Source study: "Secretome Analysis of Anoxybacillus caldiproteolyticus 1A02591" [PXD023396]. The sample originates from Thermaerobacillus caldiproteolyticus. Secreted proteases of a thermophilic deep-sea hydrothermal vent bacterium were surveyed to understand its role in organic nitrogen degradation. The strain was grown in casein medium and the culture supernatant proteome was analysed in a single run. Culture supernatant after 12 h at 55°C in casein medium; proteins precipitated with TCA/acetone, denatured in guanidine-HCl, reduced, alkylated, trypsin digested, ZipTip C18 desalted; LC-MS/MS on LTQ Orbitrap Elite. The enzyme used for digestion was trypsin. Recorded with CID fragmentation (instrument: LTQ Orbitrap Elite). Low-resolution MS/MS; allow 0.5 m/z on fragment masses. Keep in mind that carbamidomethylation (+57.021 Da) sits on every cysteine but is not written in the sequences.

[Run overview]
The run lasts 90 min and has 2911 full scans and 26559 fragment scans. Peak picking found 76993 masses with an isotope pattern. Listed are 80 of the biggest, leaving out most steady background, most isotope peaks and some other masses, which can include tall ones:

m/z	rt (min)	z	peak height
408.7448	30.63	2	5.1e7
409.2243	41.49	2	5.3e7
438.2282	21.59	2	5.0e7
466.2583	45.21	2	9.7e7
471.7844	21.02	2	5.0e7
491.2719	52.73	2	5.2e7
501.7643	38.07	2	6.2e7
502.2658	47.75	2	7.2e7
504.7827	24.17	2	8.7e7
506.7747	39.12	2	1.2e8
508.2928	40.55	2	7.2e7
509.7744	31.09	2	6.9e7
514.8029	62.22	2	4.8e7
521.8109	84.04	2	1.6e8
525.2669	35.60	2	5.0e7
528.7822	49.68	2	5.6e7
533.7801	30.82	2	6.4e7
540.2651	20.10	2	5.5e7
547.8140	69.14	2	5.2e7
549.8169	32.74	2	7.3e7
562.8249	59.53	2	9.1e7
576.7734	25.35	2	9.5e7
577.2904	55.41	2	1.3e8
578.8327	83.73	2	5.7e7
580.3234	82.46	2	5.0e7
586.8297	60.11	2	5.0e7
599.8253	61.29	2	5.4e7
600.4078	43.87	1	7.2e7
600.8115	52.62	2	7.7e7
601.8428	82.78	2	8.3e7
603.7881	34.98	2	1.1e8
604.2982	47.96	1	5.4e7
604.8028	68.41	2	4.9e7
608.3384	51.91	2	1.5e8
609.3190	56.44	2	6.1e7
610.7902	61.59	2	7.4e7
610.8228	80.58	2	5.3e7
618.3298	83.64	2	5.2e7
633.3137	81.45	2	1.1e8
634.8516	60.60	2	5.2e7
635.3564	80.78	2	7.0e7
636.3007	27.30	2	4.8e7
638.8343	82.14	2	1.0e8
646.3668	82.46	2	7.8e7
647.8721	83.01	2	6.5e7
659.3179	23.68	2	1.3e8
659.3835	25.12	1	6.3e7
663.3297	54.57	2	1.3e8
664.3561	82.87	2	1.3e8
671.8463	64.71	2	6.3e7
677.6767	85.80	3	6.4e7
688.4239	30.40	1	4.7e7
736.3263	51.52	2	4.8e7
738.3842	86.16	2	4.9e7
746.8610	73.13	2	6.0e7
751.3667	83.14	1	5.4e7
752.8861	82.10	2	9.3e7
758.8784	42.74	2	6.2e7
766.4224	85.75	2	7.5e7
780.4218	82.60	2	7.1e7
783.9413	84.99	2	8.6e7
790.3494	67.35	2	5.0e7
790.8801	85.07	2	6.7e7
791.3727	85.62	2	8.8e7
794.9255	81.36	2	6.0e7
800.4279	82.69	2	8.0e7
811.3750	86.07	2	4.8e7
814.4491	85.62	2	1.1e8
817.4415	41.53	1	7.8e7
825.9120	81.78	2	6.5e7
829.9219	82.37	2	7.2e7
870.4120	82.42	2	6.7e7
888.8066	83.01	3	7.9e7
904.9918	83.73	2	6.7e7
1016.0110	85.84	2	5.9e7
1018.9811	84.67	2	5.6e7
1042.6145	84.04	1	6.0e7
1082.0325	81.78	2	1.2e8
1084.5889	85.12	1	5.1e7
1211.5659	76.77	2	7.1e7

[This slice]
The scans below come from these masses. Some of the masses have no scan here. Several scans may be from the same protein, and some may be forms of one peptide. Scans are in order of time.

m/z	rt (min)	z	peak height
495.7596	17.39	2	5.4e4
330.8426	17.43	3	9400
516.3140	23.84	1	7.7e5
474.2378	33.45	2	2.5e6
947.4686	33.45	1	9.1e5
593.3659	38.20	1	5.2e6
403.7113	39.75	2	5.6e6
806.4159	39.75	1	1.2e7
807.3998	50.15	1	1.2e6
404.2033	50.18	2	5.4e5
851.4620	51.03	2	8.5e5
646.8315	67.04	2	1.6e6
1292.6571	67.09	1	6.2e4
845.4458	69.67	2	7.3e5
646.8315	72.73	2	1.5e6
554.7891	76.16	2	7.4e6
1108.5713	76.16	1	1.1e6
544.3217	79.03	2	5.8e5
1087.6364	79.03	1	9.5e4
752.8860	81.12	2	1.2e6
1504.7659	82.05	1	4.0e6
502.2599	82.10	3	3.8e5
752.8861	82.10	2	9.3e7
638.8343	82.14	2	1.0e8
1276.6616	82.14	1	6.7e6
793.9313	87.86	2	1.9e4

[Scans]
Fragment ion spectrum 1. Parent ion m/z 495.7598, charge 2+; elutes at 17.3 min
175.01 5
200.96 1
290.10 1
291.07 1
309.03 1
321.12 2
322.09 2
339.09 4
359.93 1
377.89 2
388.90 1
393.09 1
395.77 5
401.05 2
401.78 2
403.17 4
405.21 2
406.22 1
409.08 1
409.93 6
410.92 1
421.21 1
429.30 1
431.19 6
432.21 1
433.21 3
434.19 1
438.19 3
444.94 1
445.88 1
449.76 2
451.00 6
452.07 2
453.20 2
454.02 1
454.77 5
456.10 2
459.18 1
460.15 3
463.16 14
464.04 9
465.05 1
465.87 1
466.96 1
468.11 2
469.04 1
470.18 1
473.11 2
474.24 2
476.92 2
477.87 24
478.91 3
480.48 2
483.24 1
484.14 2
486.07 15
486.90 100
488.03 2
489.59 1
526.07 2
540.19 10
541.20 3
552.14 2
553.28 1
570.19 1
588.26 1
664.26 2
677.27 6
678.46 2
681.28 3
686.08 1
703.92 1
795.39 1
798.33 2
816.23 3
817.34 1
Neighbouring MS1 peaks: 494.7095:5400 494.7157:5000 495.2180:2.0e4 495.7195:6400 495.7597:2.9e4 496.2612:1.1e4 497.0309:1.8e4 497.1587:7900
Peptide: EAIHHIDR - confident, 99%
Protein: Gamma-glutamyl phosphate reductase (proA, A0A7V9Z728, Thermaerobacillus caldiproteolyticus)
Fragment matches: 486.90 [prec-H2O++]; 540.19 [y4+]; 451.00 [b4+]; 677.27 [y5+]; 431.19 [y7++]; 395.77 [y6++]; 175.01 [y1+]; 339.09 [y5++]; 403.17 [y3+]; 541.20 [y4+ isotope]; 433.21 [b4-H2O+]; 816.23 [b7+]; 452.07 [b4+ isotope]; 678.46 [y5+ isotope]; 817.34 [b7+ isotope]; 434.19 [b4-H2O+ isotope]

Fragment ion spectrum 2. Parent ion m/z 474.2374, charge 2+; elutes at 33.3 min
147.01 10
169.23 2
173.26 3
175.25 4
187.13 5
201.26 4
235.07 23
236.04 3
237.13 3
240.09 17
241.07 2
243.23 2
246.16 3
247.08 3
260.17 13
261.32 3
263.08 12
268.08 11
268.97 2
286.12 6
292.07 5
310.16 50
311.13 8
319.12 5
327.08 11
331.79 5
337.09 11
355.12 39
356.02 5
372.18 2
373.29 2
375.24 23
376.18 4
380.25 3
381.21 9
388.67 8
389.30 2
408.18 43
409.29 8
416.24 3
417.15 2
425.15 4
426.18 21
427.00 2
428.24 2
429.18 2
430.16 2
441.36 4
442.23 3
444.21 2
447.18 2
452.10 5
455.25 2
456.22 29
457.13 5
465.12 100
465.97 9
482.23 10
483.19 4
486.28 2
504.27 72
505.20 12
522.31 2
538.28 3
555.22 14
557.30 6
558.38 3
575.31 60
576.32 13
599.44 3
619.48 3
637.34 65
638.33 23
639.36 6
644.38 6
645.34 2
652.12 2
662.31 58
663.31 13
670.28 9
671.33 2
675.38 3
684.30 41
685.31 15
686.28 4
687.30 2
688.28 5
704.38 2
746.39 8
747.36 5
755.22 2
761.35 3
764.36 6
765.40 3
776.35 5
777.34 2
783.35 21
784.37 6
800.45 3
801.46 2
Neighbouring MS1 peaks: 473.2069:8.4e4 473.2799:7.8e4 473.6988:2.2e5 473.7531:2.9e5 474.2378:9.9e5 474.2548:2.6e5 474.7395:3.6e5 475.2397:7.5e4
Peptide: EGVSAEDIK - confident, 99%
Protein: Aspartate-semialdehyde dehydrogenase (asd, A0A7W0BXE3, Thermaerobacillus caldiproteolyticus)
Fragment matches: 465.12 [prec-H2O++]; 504.27 [y4+]; 575.31 [y5+]; 662.31 [y6+]; 355.12 [b4-H2O+]; 375.24 [y3+]; 783.35 [b8-H2O+]; 426.18 [b5-H2O+]; 555.22 [b6-H2O+]; 260.17 [y2+]; 663.31 [y6+ isotope]; 576.32 [y5+ isotope]; 505.20 [y4+ isotope]; 268.08 [b3-H2O+]; 147.01 [y1+]; 670.28 [b7-H2O+]; 381.21 [y7++]; 644.38 [y6-H2O+]; 784.37 [b8-H2O+ isotope]; 557.30 [y5-H2O+]; 286.12 [b3+]; 688.28 [b7+]; 356.02 [b4-H2O+ isotope]; 187.13 [b2+]; 376.18 [y3+ isotope]; 800.45 [y8-H2O+]; 761.35 [y7+]; 558.38 [y5-H2O+ isotope]; 486.28 [y4-H2O+]; 444.21 [b5+]; 427.00 [b5-H2O+ isotope]; 671.33 [b7-H2O+ isotope]

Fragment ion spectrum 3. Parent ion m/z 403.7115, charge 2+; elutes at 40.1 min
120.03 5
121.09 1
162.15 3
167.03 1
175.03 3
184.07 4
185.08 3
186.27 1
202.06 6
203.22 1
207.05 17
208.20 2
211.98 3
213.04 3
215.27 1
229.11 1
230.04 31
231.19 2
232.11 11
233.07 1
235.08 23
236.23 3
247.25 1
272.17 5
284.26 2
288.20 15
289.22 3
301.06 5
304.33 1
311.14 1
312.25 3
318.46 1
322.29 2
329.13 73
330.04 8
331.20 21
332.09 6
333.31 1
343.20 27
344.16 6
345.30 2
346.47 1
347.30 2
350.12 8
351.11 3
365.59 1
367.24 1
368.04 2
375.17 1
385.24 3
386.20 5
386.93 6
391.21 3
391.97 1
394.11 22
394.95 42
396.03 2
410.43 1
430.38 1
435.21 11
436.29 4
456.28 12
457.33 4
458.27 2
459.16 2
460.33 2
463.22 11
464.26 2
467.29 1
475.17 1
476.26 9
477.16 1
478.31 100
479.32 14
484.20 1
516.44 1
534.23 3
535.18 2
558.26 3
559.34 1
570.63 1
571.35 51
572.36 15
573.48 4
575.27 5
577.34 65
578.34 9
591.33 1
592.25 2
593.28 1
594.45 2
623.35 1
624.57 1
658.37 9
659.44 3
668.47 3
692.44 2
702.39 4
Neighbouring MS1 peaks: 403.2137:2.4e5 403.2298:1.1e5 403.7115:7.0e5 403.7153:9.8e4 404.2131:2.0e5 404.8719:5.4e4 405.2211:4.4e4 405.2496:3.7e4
Peptide: NDVFVGR - confident, 99%
Protein: Aspartate-semialdehyde dehydrogenase (asd, A0A7W0BXE3, Thermaerobacillus caldiproteolyticus)
Fragment matches: 478.31 [y4+]; 329.13 [b3+]; 577.34 [y5+]; 394.95 [prec-H2O++]; 230.04 [b2+]; 331.20 [y3+]; 479.32 [y4+ isotope]; 232.11 [y2+]; 578.34 [y5+ isotope]; 476.26 [b4+]; 202.06 [a2+]; 301.06 [a3+]; 575.27 [b5+]; 120.03 [immonium F]; 211.98 [b2-H2O+]; 175.03 [y1+]; 558.26 [b5-NH3+]; 312.25 [b3-NH3+]; 692.44 [y6+]; 477.16 [b4+ isotope]

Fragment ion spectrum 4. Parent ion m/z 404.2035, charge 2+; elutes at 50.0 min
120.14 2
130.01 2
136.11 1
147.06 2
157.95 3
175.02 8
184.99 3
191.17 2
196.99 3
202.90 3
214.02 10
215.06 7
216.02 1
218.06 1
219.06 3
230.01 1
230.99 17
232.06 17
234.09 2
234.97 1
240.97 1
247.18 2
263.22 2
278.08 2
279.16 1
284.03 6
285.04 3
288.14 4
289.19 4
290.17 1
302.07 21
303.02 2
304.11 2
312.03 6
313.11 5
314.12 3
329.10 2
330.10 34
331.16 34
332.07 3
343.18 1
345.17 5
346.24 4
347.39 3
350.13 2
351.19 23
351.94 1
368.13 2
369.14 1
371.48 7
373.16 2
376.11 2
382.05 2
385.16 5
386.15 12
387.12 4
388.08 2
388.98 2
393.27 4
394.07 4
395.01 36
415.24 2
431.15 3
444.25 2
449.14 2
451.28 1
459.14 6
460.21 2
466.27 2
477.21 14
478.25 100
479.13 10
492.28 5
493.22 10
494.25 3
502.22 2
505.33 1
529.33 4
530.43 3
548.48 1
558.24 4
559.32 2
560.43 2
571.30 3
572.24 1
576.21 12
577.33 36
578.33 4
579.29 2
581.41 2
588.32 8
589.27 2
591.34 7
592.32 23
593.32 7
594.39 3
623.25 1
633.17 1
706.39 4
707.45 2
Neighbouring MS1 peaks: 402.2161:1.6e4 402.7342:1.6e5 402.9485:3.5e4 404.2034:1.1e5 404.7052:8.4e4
Compared with scan 3, this peptide measures about 0.98 Da heavier. The peaks in common include that scan's y1+, y2+, y3+, y4+ and y5+.
Peptide: N[Deamidated]DVFVGR - confident, 99%
Protein: Aspartate-semialdehyde dehydrogenase (asd, A0A7W0BXE3, Thermaerobacillus caldiproteolyticus)
Fragment matches: 478.25 [y4+]; 577.33 [y5+]; 395.01 [prec-H2O++]; 331.16 [y3+]; 330.10 [b3+]; 302.07 [a3+]; 230.99 [b2+]; 232.06 [y2+]; 477.21 [b4+]; 576.21 [b5+]; 214.02 [b2-NH3+]; 479.13 [y4+ isotope]; 175.02 [y1+]; 459.14 [b4-H2O+]; 312.03 [b3-H2O+]; 578.33 [y5+ isotope]; 558.24 [b5-H2O+]; 460.21 [b4-H2O+ isotope]

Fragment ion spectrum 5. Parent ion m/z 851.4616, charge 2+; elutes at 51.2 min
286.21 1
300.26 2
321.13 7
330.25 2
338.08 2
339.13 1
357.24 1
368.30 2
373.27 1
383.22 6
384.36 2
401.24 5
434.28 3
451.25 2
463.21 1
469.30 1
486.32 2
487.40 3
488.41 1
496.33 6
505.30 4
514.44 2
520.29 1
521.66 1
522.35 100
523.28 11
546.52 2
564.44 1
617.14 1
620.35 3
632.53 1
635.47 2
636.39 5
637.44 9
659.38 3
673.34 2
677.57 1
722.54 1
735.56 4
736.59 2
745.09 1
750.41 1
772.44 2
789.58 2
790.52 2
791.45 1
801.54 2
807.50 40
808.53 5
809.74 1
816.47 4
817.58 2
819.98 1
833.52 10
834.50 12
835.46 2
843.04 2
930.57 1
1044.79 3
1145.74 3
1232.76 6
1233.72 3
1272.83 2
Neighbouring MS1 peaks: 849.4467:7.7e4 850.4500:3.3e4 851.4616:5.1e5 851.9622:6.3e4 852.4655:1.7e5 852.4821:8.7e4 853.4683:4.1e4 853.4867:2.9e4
Peptide: TLAALSTNEKNEALAR - fairly confident, 90%
Protein: Gamma-glutamyl phosphate reductase (proA, A0A7V9Z728, Thermaerobacillus caldiproteolyticus)
Fragment matches: 522.35 [y9++]; 1232.76 [y11+]; 735.56 [y14-H2O++]; 1145.74 [y10+]; 1233.72 [y11+ isotope]; 1044.79 [y9+]; 772.44 [b8+]

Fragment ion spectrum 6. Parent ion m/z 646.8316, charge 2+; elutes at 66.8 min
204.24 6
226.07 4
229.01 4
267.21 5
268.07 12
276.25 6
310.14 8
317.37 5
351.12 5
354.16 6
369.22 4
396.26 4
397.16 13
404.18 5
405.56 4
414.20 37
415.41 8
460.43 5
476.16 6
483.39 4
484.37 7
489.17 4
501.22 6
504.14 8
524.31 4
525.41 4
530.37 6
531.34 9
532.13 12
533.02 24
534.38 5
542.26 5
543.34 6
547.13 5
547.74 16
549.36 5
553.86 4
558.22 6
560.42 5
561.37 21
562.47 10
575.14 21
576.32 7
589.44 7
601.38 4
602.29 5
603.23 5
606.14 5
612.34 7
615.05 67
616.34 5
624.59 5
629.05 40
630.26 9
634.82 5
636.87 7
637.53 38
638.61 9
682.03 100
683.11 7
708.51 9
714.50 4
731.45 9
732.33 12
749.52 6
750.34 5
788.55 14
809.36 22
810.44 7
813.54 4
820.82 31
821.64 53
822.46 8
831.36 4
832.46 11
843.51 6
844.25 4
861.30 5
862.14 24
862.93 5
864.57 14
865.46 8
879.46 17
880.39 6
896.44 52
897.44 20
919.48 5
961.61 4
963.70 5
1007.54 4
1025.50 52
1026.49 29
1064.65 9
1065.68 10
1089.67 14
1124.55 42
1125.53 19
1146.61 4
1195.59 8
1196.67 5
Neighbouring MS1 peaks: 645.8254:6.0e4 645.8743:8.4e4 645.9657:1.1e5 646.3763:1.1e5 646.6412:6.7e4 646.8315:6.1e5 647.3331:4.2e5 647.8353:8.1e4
Peptide: PAVESTM[Oxidation]FPLGK - confident, 99%
Protein: Peroxiredoxin (HNR31_002113, A0A7V9Z7E9, Thermaerobacillus caldiproteolyticus)
Fragment matches: 1025.50 [y9+]; 896.44 [y8+]; 1124.55 [y10+]; 637.53 [prec-H2O++]; 414.20 [y4+]; 1026.49 [y9+ isotope]; 809.36 [y7+]; 561.37 [y5+]; 897.44 [y8+ isotope]; 1125.53 [y10+ isotope]; 879.46 [b8+ or y8-NH3+]; 397.16 [b4+]; 268.07 [b3+]; 732.33 [b7+]; 562.47 [y5+ isotope]; 708.51 [y6+]; 1195.59 [y11+]; 810.44 [y7+ isotope]; 484.37 [b5+]; 543.34 [y5-H2O+]; 204.24 [y2+]; 861.30 [b8-H2O+]; 1196.67 [y11+ isotope]; 1007.54 [y9-H2O+]; 369.22 [a4+]; 1146.61 [b11+]

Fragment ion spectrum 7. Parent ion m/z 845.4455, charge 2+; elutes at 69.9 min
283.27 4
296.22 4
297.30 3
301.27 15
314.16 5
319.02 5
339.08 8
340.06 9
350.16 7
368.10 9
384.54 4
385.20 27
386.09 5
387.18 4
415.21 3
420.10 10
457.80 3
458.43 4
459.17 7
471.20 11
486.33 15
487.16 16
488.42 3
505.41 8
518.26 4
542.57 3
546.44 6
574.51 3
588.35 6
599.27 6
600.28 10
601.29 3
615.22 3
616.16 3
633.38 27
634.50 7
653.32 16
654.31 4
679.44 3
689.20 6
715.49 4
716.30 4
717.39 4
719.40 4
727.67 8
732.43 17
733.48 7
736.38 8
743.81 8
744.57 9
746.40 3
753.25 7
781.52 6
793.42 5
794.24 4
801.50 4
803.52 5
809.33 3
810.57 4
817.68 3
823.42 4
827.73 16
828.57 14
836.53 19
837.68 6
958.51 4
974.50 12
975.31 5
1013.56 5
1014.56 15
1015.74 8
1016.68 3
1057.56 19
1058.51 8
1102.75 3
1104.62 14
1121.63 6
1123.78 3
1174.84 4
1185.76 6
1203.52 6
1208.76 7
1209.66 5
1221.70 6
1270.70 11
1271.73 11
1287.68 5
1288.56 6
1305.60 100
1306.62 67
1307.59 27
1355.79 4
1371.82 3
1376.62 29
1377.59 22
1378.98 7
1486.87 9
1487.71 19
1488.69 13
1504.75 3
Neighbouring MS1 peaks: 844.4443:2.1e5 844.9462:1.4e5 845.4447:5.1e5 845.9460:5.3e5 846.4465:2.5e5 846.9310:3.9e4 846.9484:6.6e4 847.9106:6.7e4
Peptide: GKQAPSFELVNVTDGK - confident, 99%
Protein: Peroxiredoxin (HNR31_002113, A0A7V9Z7E9, Thermaerobacillus caldiproteolyticus)
Fragment matches: 1305.60 [y12+]; 1306.62 [y12+ isotope]; 1376.62 [y13+]; 633.38 [y6+]; 385.20 [b4+]; 1377.59 [y13+ isotope]; 1487.71 [y14-NH3+]; 836.53 [prec-H2O++]; 1057.56 [b10+]; 732.43 [y7+]; 653.32 [y12++]; 301.27 [y3-H2O+]; 1104.62 [y10-NH3+]; 1488.69 [y14-NH3+ isotope]; 974.50 [y9+]; 1270.70 [b12+]; 1271.73 [b12+ isotope]; 420.10 [y4+]; 368.10 [b4-NH3+]; 1486.87 [b14+]; 743.81 [b14++ or y14-H2O++]; 1058.51 [b10+ isotope]; 733.48 [y7+ isotope]; 634.50 [y6+ isotope]; 1121.63 [y10+]; 1288.56 [y12-NH3+]; 975.31 [y9+ isotope]; 314.16 [b3+]; 386.09 [b4+ isotope]; 319.02 [y3+]; 1287.68 [y12-H2O+]; 958.51 [b9+]; 296.22 [b3-H2O+]; 1504.75 [y14+]; 615.22 [y6-H2O+]; 1371.82 [b13+]

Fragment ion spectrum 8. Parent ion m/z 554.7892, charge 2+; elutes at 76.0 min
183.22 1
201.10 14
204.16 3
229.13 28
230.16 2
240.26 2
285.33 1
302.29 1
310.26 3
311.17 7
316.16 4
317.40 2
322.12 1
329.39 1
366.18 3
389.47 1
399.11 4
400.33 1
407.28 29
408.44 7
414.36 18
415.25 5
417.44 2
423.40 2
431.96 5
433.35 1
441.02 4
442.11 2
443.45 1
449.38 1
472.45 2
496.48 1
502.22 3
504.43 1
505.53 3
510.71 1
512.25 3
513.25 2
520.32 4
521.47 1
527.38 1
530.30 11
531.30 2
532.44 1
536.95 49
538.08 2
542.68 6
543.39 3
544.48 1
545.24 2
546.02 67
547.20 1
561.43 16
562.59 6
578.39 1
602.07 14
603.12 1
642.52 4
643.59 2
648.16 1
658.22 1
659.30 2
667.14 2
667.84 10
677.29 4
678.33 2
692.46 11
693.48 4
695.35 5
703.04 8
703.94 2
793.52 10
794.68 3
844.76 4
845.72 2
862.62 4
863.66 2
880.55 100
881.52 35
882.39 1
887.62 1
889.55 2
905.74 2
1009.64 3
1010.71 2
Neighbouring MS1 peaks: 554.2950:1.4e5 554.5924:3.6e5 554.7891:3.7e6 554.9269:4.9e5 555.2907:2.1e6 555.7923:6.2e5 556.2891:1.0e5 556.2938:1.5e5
Against scan 6, this peptide measures about 184.08 Da lighter. The peaks in common include that scan's y2+, y4+ and y5+.
Peptide: VESTMFPLGK - confident, 99%
Protein: Peroxiredoxin (HNR31_002113, A0A7V9Z7E9, Thermaerobacillus caldiproteolyticus)
Fragment matches: 880.55 [y8+]; 546.02 [prec-H2O++]; 881.52 [y8+ isotope]; 229.13 [b2+]; 414.36 [y4+]; 561.43 [y5+]; 201.10 [a2+]; 692.46 [y6+]; 530.30 [b5-H2O+]; 793.52 [y7+]; 562.59 [y5+ isotope]; 695.35 [b6+]; 415.25 [y4+ isotope]; 862.62 [y8-H2O+]; 693.48 [y6+ isotope]; 520.32 [a5+]; 316.16 [b3+]; 677.29 [b6-H2O+]; 794.68 [y7+ isotope]; 543.39 [y5-H2O+]; 1009.64 [y9+]; 505.53 [y9++]; 204.16 [y2+]; 863.66 [y8-H2O+ isotope]; 1010.71 [y9+ isotope]; 678.33 [b6-H2O+ isotope]; 544.48 [y5-H2O+ isotope]

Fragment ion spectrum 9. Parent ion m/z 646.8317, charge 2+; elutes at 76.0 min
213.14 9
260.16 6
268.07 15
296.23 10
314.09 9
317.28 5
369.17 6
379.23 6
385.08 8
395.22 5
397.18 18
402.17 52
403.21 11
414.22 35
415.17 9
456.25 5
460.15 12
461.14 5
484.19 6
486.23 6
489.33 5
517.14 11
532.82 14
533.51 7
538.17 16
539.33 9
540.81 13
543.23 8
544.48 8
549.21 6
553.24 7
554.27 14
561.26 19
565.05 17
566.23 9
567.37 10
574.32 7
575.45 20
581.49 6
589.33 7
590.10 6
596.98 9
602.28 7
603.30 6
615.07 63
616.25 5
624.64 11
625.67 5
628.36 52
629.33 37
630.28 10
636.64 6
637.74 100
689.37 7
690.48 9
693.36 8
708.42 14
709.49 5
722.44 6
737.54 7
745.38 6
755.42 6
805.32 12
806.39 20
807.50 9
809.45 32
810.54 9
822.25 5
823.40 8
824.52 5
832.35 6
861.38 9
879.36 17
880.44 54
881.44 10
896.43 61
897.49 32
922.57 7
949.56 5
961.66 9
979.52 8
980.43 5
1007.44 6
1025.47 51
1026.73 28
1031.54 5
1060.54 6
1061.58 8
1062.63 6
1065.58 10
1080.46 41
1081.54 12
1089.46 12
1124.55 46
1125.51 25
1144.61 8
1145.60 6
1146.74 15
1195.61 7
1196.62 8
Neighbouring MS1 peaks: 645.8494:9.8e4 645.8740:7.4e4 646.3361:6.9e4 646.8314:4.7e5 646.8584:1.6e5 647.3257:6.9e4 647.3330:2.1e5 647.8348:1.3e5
Same precursor as scan 6, but 9 min later. Shared peaks include scan 6's y4+, y5+, y6+, y7+, y8+, y9+, y10+ and y11+.
Peptide: PAVESTM[Oxidation]FPLGK - confident, 99%
Protein: Peroxiredoxin (HNR31_002113, A0A7V9Z7E9, Thermaerobacillus caldiproteolyticus)
Fragment matches: 637.74 [prec-H2O++]; 896.43 [y8+]; 1025.47 [y9+]; 1124.55 [y10+]; 414.22 [y4+]; 809.45 [y7+]; 897.49 [y8+ isotope]; 1125.51 [y10+ isotope]; 561.26 [y5+]; 397.18 [b4+]; 879.36 [b8+]; 268.07 [b3+]; 708.42 [y6+]; 1089.46 [b10+]; 415.17 [y4+ isotope]; 810.54 [y7+ isotope]; 861.38 [b8-H2O+]; 543.23 [y5-H2O+]; 1195.61 [y11+]; 379.23 [b4-H2O+]; 484.19 [b5+]; 369.17 [a4+]; 1007.44 [y9-H2O+]; 317.28 [y3+]; 456.25 [a5+]; 709.49 [y6+ isotope]

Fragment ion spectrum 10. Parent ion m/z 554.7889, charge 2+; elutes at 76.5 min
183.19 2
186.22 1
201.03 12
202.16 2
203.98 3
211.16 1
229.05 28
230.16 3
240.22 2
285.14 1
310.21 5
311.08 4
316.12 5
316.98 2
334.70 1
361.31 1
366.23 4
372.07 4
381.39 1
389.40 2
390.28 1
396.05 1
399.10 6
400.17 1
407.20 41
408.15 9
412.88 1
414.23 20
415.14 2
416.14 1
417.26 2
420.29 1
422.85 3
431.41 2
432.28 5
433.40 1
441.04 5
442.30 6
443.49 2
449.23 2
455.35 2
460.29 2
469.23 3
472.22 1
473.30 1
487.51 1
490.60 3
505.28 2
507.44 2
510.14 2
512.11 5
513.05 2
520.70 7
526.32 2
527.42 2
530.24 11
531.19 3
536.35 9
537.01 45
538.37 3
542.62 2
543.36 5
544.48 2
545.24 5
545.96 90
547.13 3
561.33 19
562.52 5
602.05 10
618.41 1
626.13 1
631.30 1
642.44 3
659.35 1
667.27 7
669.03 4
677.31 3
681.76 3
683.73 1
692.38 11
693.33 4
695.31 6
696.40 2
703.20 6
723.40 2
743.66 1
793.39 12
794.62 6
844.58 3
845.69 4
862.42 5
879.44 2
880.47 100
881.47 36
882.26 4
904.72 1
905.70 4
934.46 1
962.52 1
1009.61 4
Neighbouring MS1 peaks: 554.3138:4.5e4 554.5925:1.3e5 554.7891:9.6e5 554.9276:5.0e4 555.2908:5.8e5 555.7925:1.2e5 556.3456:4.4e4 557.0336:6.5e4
The same precursor as scan 8. Recurring here: that scan's b3+, b6+, y4+, y5+, y6+, y7+, y8+ and y9+.
Peptide: VESTMFPLGK - confident, 99%
Protein: Peroxiredoxin (HNR31_002113, A0A7V9Z7E9, Thermaerobacillus caldiproteolyticus)
Fragment matches: 880.47 [y8+]; 545.96 [prec-H2O++]; 881.47 [y8+ isotope]; 229.05 [b2+]; 414.23 [y4+]; 561.33 [y5+]; 793.39 [y7+]; 201.03 [a2+]; 530.24 [b5-H2O+]; 692.38 [y6+]; 667.27 [a6+]; 695.31 [b6+]; 399.10 [b4-H2O+]; 562.52 [y5+ isotope]; 543.36 [y5-H2O+]; 316.12 [b3+]; 862.42 [y8-H2O+]; 693.33 [y6+ isotope]; 1009.61 [y9+]; 677.31 [b6-H2O+]; 531.19 [b5-H2O+ isotope]; 696.40 [b6+ isotope]; 415.14 [y4+ isotope]; 544.48 [y5-H2O+ isotope]; 400.17 [b4-H2O+ isotope]

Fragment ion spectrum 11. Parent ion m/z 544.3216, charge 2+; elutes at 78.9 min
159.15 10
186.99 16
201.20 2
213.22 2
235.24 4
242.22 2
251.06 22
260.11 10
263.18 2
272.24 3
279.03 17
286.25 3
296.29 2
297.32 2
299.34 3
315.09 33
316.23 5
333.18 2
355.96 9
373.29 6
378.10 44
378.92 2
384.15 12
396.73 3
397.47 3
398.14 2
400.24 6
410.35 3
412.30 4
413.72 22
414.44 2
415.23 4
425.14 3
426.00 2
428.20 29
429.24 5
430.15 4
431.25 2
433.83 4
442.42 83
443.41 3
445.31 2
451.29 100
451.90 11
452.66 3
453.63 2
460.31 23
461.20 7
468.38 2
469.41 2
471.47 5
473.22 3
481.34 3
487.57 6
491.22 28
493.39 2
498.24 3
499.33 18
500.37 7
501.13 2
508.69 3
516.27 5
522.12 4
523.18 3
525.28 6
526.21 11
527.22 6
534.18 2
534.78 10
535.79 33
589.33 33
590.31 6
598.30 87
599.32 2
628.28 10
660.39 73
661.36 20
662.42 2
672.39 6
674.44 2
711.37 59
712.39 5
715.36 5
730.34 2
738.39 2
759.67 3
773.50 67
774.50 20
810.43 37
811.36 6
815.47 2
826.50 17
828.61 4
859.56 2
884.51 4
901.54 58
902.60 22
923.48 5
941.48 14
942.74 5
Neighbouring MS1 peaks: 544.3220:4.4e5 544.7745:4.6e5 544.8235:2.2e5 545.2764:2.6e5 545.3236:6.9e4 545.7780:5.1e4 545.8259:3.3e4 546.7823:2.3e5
Peptide: SVQIAESLLK - confident, 99%
Protein: Aspartate-semialdehyde dehydrogenase (asd, A0A7W0BXE3, Thermaerobacillus caldiproteolyticus)
Fragment matches: 451.29 [y8++]; 660.39 [y6+]; 773.50 [y7+]; 901.54 [y8+]; 810.43 [b8-H2O+]; 589.33 [y5+]; 315.09 [b3+]; 535.79 [prec-H2O++]; 428.20 [b4+]; 460.31 [y4+]; 902.60 [y8+ isotope]; 774.50 [y7+ isotope]; 661.36 [y6+ isotope]; 499.33 [b5+]; 186.99 [b2+]; 941.48 [b9+]; 159.15 [a2+]; 628.28 [b6+]; 260.11 [y2+]; 461.20 [y4+ isotope]; 500.37 [b5+ isotope]; 590.31 [y5+ isotope]; 373.29 [y3+]; 400.24 [a4+]; 715.36 [b7+]; 429.24 [b4+ isotope]; 923.48 [b9-H2O+]; 884.51 [y8-NH3+]; 481.34 [b5-H2O+]; 242.22 [y2-H2O+]

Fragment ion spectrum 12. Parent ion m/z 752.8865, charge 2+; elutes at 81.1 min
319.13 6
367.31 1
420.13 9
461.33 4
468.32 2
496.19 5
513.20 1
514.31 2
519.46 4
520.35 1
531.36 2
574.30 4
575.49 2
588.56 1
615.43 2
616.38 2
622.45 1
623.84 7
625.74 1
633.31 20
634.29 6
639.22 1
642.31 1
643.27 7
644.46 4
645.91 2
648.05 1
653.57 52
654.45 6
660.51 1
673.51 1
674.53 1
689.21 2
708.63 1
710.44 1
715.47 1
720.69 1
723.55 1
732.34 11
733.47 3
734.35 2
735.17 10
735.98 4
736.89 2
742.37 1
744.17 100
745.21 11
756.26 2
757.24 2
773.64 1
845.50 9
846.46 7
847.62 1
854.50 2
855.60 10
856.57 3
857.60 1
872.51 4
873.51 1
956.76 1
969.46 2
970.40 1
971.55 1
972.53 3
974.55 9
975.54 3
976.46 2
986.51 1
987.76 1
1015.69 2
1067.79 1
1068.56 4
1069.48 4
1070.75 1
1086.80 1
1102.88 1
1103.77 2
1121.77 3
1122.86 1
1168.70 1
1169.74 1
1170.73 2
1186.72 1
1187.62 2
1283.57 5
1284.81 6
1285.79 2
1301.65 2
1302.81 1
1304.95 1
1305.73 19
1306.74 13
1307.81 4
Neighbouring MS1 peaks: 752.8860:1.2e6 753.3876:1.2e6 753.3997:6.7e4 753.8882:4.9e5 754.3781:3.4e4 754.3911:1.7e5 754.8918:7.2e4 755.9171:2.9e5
Against scan 7, the neutral mass is about 185.12 Da lighter. Shared peaks include that scan's y3+, y4+, y6+, y7+, y9+, y12+ and y12++. Moved by the same mass: scan 7's b10+ to 872.51 (b8+ here), b14+ to 1301.65 (b12+ here).
Peptide: QAPSFELVNVTDGK - confident, 99%
Protein: Peroxiredoxin (HNR31_002113, A0A7V9Z7E9, Thermaerobacillus caldiproteolyticus)
Fragment matches: 744.17 [prec-H2O++]; 653.57 [y12++]; 633.31 [y6+]; 1305.73 [y12+]; 1306.74 [y12+ isotope]; 732.34 [y7+]; 845.50 [y8+]; 420.13 [y4+]; 974.55 [y9+]; 643.27 [b6-NH3+]; 634.29 [y6+ isotope]; 319.13 [y3+]; 1283.57 [b12-H2O+]; 519.46 [y5+]; 1068.56 [b10-NH3+]; 872.51 [b8+]; 733.47 [y7+ isotope]; 975.54 [y9+ isotope]; 1301.65 [b12+]; 1302.81 [b12+ isotope]; 520.35 [y5+ isotope]; 873.51 [b8+ isotope]

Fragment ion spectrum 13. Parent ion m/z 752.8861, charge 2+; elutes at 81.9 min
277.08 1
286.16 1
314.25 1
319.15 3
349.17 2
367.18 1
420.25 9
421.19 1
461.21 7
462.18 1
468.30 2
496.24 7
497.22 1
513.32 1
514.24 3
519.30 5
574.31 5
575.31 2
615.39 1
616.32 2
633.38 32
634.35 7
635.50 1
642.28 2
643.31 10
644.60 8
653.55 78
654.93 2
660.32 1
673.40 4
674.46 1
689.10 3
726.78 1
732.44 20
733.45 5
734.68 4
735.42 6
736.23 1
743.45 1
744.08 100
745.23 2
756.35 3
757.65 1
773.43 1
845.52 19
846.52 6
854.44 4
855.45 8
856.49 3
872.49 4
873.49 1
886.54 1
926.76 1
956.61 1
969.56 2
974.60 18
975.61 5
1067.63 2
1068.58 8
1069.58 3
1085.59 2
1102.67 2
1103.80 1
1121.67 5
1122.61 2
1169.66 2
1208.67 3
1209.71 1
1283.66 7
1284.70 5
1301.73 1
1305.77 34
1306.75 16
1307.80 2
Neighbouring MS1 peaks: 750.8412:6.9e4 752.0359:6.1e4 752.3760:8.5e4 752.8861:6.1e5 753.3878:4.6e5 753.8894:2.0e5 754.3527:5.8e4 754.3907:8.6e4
Same precursor as scan 12. Shared peaks include scan 12's y4+, y5+, y6+, y7+, y8+, y9+, y12+ and y12++.
Peptide: QAPSFELVNVTDGK - confident, 99%
Protein: Peroxiredoxin (HNR31_002113, A0A7V9Z7E9, Thermaerobacillus caldiproteolyticus)
Fragment matches: 744.08 [prec-H2O++]; 653.55 [y12++]; 1305.77 [y12+]; 633.38 [y6+]; 732.44 [y7+]; 845.52 [y8+]; 974.60 [y9+]; 1306.75 [y12+ isotope]; 643.31 [b6-NH3+]; 420.25 [y4+]; 855.45 [b8-NH3+]; 1068.58 [b10-NH3+]; 1283.66 [b12-H2O+]; 634.35 [y6+ isotope]; 846.52 [y8+ isotope]; 975.61 [y9+ isotope]; 733.45 [y7+ isotope]; 1121.67 [y10+]; 519.30 [y5+]; 872.49 [b8+]; 854.44 [b8-H2O+]; 756.35 [b7-NH3+]; 319.15 [y3+]; 514.24 [b5-NH3+]; 689.10 [y13++]; 1069.58 [b10-NH3+ isotope]; 1208.67 [y11+]; 856.49 [b8-NH3+ isotope]; 1122.61 [y10+ isotope]; 642.28 [b6-H2O+]; 421.19 [y4+ isotope]; 1209.71 [y11+ isotope]; 1301.73 [b12+]; 873.49 [b8+ isotope]

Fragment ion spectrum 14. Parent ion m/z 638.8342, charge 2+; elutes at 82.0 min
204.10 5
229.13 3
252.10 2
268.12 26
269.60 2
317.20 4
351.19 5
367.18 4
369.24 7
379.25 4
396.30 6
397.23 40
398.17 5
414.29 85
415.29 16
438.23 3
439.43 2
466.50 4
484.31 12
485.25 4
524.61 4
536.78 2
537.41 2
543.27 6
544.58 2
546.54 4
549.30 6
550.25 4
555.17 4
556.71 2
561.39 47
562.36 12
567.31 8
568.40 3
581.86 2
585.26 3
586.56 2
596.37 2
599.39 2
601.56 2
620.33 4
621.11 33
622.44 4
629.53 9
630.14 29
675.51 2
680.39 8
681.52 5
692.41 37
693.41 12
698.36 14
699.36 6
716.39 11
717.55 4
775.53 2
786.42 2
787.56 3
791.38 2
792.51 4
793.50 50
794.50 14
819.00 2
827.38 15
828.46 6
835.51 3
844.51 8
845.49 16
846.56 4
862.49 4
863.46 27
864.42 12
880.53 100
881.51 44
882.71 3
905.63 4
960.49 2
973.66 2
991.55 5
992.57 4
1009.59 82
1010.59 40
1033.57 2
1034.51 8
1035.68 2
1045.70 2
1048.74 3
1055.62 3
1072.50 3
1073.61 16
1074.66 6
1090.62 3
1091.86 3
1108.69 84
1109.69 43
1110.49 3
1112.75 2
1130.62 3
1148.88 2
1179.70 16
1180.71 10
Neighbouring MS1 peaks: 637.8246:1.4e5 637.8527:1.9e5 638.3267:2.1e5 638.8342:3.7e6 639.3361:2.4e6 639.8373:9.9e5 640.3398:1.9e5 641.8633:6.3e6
Against scan 6, the neutral mass is about 15.99 Da lighter. Shared peaks include that scan's b3+, b4+, b5+, y2+, y4+ and y5+. Shifted by that mass: scan 6's b7+ to 716.39, b11+ to 1130.62, y6+ to 692.41, y7+ to 793.50, y8+ to 880.53.
Peptide: PAVESTMFPLGK - confident, 99%
Protein: Peroxiredoxin (HNR31_002113, A0A7V9Z7E9, Thermaerobacillus caldiproteolyticus)
Fragment matches: 880.53 [y8+]; 414.29 [y4+]; 1108.69 [y10+]; 1009.59 [y9+]; 793.50 [y7+]; 561.39 [y5+]; 881.51 [y8+ isotope]; 1109.69 [y10+ isotope]; 397.23 [b4+]; 1010.59 [y9+ isotope]; 692.41 [y6+]; 630.14 [prec-H2O++]; 863.46 [b8+]; 268.12 [b3+]; 415.29 [y4+ isotope]; 845.49 [b8-H2O+]; 1179.70 [y11+]; 1073.61 [b10+]; 698.36 [b7-H2O+]; 794.50 [y7+ isotope]; 693.41 [y6+ isotope]; 864.42 [b8+ isotope]; 562.36 [y5+ isotope]; 484.31 [b5+]; 716.39 [b7+]; 1180.71 [y11+ isotope]; 567.31 [b6-H2O+]; 369.24 [a4+]; 1074.66 [b10+ isotope]; 699.36 [b7-H2O+ isotope]; 396.30 [y4-H2O+]; 398.17 [b4+ isotope]; 204.10 [y2+]; 991.55 [y9-H2O+]; 485.25 [b5+ isotope]; 862.49 [y8-H2O+]; 717.55 [b7+ isotope]; 379.25 [b4-H2O+]; 846.56 [b8-H2O+ isotope]; 317.20 [y3+]; 1090.62 [y10-H2O+]; 1130.62 [b11+]; 585.26 [b6+]; 835.51 [a8+]; 568.40 [b6-H2O+ isotope]; 1055.62 [b10-H2O+]; 960.49 [b9+]

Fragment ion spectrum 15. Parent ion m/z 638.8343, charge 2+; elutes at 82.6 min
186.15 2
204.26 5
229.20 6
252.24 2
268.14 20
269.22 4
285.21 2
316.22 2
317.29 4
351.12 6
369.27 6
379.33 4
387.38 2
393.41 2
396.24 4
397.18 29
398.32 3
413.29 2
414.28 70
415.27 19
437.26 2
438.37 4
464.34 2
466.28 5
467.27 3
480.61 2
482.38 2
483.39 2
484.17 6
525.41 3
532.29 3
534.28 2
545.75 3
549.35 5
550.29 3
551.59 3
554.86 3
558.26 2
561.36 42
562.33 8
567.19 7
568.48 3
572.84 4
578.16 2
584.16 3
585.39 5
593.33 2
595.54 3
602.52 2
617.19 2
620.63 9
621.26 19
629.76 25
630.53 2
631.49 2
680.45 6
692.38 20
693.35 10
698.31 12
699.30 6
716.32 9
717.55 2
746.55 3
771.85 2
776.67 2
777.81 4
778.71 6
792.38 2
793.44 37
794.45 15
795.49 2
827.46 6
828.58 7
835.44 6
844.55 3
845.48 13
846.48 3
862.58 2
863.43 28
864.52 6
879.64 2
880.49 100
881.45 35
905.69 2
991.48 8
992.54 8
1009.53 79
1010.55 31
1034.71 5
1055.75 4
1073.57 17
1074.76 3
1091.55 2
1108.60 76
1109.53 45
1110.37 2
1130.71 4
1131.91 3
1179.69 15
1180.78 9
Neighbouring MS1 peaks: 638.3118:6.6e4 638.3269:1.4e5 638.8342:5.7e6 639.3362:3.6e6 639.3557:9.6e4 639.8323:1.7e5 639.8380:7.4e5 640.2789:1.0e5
Same precursor as scan 14. Shared peaks include scan 14's y4+, y5+, y6+, y7+, y8+, y9+, y10+ and y11+.
Peptide: PAVESTMFPLGK - confident, 99%
Protein: Peroxiredoxin (HNR31_002113, A0A7V9Z7E9, Thermaerobacillus caldiproteolyticus)
Fragment matches: 880.49 [y8+]; 1009.53 [y9+]; 1108.60 [y10+]; 414.28 [y4+]; 1109.53 [y10+ isotope]; 561.36 [y5+]; 793.44 [y7+]; 881.45 [y8+ isotope]; 1010.55 [y9+ isotope]; 397.18 [b4+]; 863.43 [b8+]; 629.76 [prec-H2O++]; 692.38 [y6+]; 268.14 [b3+]; 415.27 [y4+ isotope]; 1073.57 [b10+]; 794.45 [y7+ isotope]; 1179.69 [y11+]; 845.48 [b8-H2O+]; 698.31 [b7-H2O+]; 693.35 [y6+ isotope]; 1180.78 [y11+ isotope]; 716.32 [b7+]; 991.48 [y9-H2O+]; 562.33 [y5+ isotope]; 369.27 [a4+]; 835.44 [a8+]; 484.17 [b5+]; 699.30 [b7-H2O+ isotope]; 864.52 [b8+ isotope]; 466.28 [b5-H2O+]; 204.26 [y2+]; 585.39 [b6+]; 1130.71 [b11+]; 396.24 [y4-H2O+]; 317.29 [y3+]; 1074.76 [b10+ isotope]; 554.86 [y10++]; 846.48 [b8-H2O+ isotope]; 398.32 [b4+ isotope]; 186.15 [y2-H2O+]; 1091.55 [y10-NH3+]

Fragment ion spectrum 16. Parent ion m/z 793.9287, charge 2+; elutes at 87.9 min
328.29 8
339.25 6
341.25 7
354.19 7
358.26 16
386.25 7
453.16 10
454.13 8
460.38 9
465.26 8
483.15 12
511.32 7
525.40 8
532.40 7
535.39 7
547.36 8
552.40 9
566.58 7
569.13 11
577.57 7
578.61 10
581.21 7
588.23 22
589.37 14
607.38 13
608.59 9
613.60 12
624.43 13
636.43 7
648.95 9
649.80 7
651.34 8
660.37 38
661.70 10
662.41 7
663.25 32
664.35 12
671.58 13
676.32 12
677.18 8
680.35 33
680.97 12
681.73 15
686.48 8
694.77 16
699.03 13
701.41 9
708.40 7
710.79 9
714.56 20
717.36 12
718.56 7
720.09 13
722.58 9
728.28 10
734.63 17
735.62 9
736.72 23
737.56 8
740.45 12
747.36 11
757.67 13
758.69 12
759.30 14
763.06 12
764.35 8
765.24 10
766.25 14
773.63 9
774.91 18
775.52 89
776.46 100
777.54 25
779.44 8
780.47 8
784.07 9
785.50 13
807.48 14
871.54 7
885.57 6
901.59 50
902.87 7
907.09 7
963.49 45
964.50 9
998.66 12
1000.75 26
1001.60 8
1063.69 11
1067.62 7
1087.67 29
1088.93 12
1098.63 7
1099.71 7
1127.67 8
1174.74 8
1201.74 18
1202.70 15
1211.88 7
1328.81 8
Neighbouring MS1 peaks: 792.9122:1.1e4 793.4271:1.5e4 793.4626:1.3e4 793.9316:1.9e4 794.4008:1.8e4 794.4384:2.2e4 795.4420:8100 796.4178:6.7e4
Relative to scan 11, this peptide measures about 499.21 Da heavier. Recurring here: that scan's y4+, y5+, y6+, y7+ and y8+. Shifted by that mass: that scan's b2+ to 686.48 (b7+ here), b5+ to 998.66 (b10+ here), b6+ to 1127.67 (b11+ here).
Peptide: GAAWNSVQIAESLLK - confident, 99%
Protein: Aspartate-semialdehyde dehydrogenase (asd, A0A7W0BXE3, Thermaerobacillus caldiproteolyticus)
Fragment matches: 901.59 [y8+]; 660.37 [y6+]; 1087.67 [y10+]; 1000.75 [y9+]; 1201.74 [y11+]; 358.26 [a4+]; 1202.70 [y11+ isotope]; 589.37 [y5+]; 998.66 [b10+]; 483.15 [b5-NH3+]; 460.38 [y4+]; 773.63 [y7+]; 1001.60 [y9+ isotope]; 686.48 [b7+]; 1127.67 [b11+]; 535.39 [y10-H2O++]; 386.25 [b4+]

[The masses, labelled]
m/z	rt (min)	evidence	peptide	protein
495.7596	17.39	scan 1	EAIHHIDR	proA
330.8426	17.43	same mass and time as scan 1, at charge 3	EAIHHIDR	proA
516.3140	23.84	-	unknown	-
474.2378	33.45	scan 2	EGVSAEDIK	asd
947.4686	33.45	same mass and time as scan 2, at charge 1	EGVSAEDIK	asd
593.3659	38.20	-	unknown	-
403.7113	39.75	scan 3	NDVFVGR	asd
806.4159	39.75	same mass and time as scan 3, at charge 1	NDVFVGR	asd
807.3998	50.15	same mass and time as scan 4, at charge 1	N[Deamidated]DVFVGR	asd
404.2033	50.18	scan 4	N[Deamidated]DVFVGR	asd
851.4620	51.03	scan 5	TLAALSTNEKNEALAR	proA
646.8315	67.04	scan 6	PAVESTM[Oxidation]FPLGK	Peroxiredoxin (A0A7V9Z7E9)
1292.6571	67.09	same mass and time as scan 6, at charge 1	PAVESTM[Oxidation]FPLGK	Peroxiredoxin (A0A7V9Z7E9)
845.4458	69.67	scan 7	GKQAPSFELVNVTDGK	Peroxiredoxin (A0A7V9Z7E9)
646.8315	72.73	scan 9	PAVESTM[Oxidation]FPLGK	Peroxiredoxin (A0A7V9Z7E9)
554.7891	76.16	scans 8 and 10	VESTMFPLGK	Peroxiredoxin (A0A7V9Z7E9)
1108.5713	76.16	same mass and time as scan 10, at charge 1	VESTMFPLGK	Peroxiredoxin (A0A7V9Z7E9)
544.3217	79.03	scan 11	SVQIAESLLK	asd
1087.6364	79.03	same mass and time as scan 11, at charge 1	SVQIAESLLK	asd
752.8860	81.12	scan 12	QAPSFELVNVTDGK	Peroxiredoxin (A0A7V9Z7E9)
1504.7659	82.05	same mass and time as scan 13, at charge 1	QAPSFELVNVTDGK	Peroxiredoxin (A0A7V9Z7E9)
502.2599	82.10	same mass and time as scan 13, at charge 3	QAPSFELVNVTDGK	Peroxiredoxin (A0A7V9Z7E9)
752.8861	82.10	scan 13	QAPSFELVNVTDGK	Peroxiredoxin (A0A7V9Z7E9)
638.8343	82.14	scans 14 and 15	PAVESTMFPLGK	Peroxiredoxin (A0A7V9Z7E9)
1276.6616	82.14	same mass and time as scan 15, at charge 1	PAVESTMFPLGK	Peroxiredoxin (A0A7V9Z7E9)
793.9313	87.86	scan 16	GAAWNSVQIAESLLK	asd

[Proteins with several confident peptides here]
- Scans 1 and 5: 2 peptides of Gamma-glutamyl phosphate reductase (proA, A0A7V9Z728, Thermaerobacillus caldiproteolyticus). These scans cover residues 17-32 and 324-331 of its 413 residues.
- Scans 2, 3, 4, 11 and 16: 4 peptides of Aspartate-semialdehyde dehydrogenase (asd, A0A7W0BXE3, Thermaerobacillus caldiproteolyticus). These scans cover residues 262-270, 300-306 and 329-343 of its 348 residues.
- Scans 6, 7, 8, 9, 10, 12, 13, 14 and 15: 4 peptides of Peroxiredoxin (HNR31_002113, A0A7V9Z7E9, Thermaerobacillus caldiproteolyticus). These scans cover residues 2-27 of its 186 residues.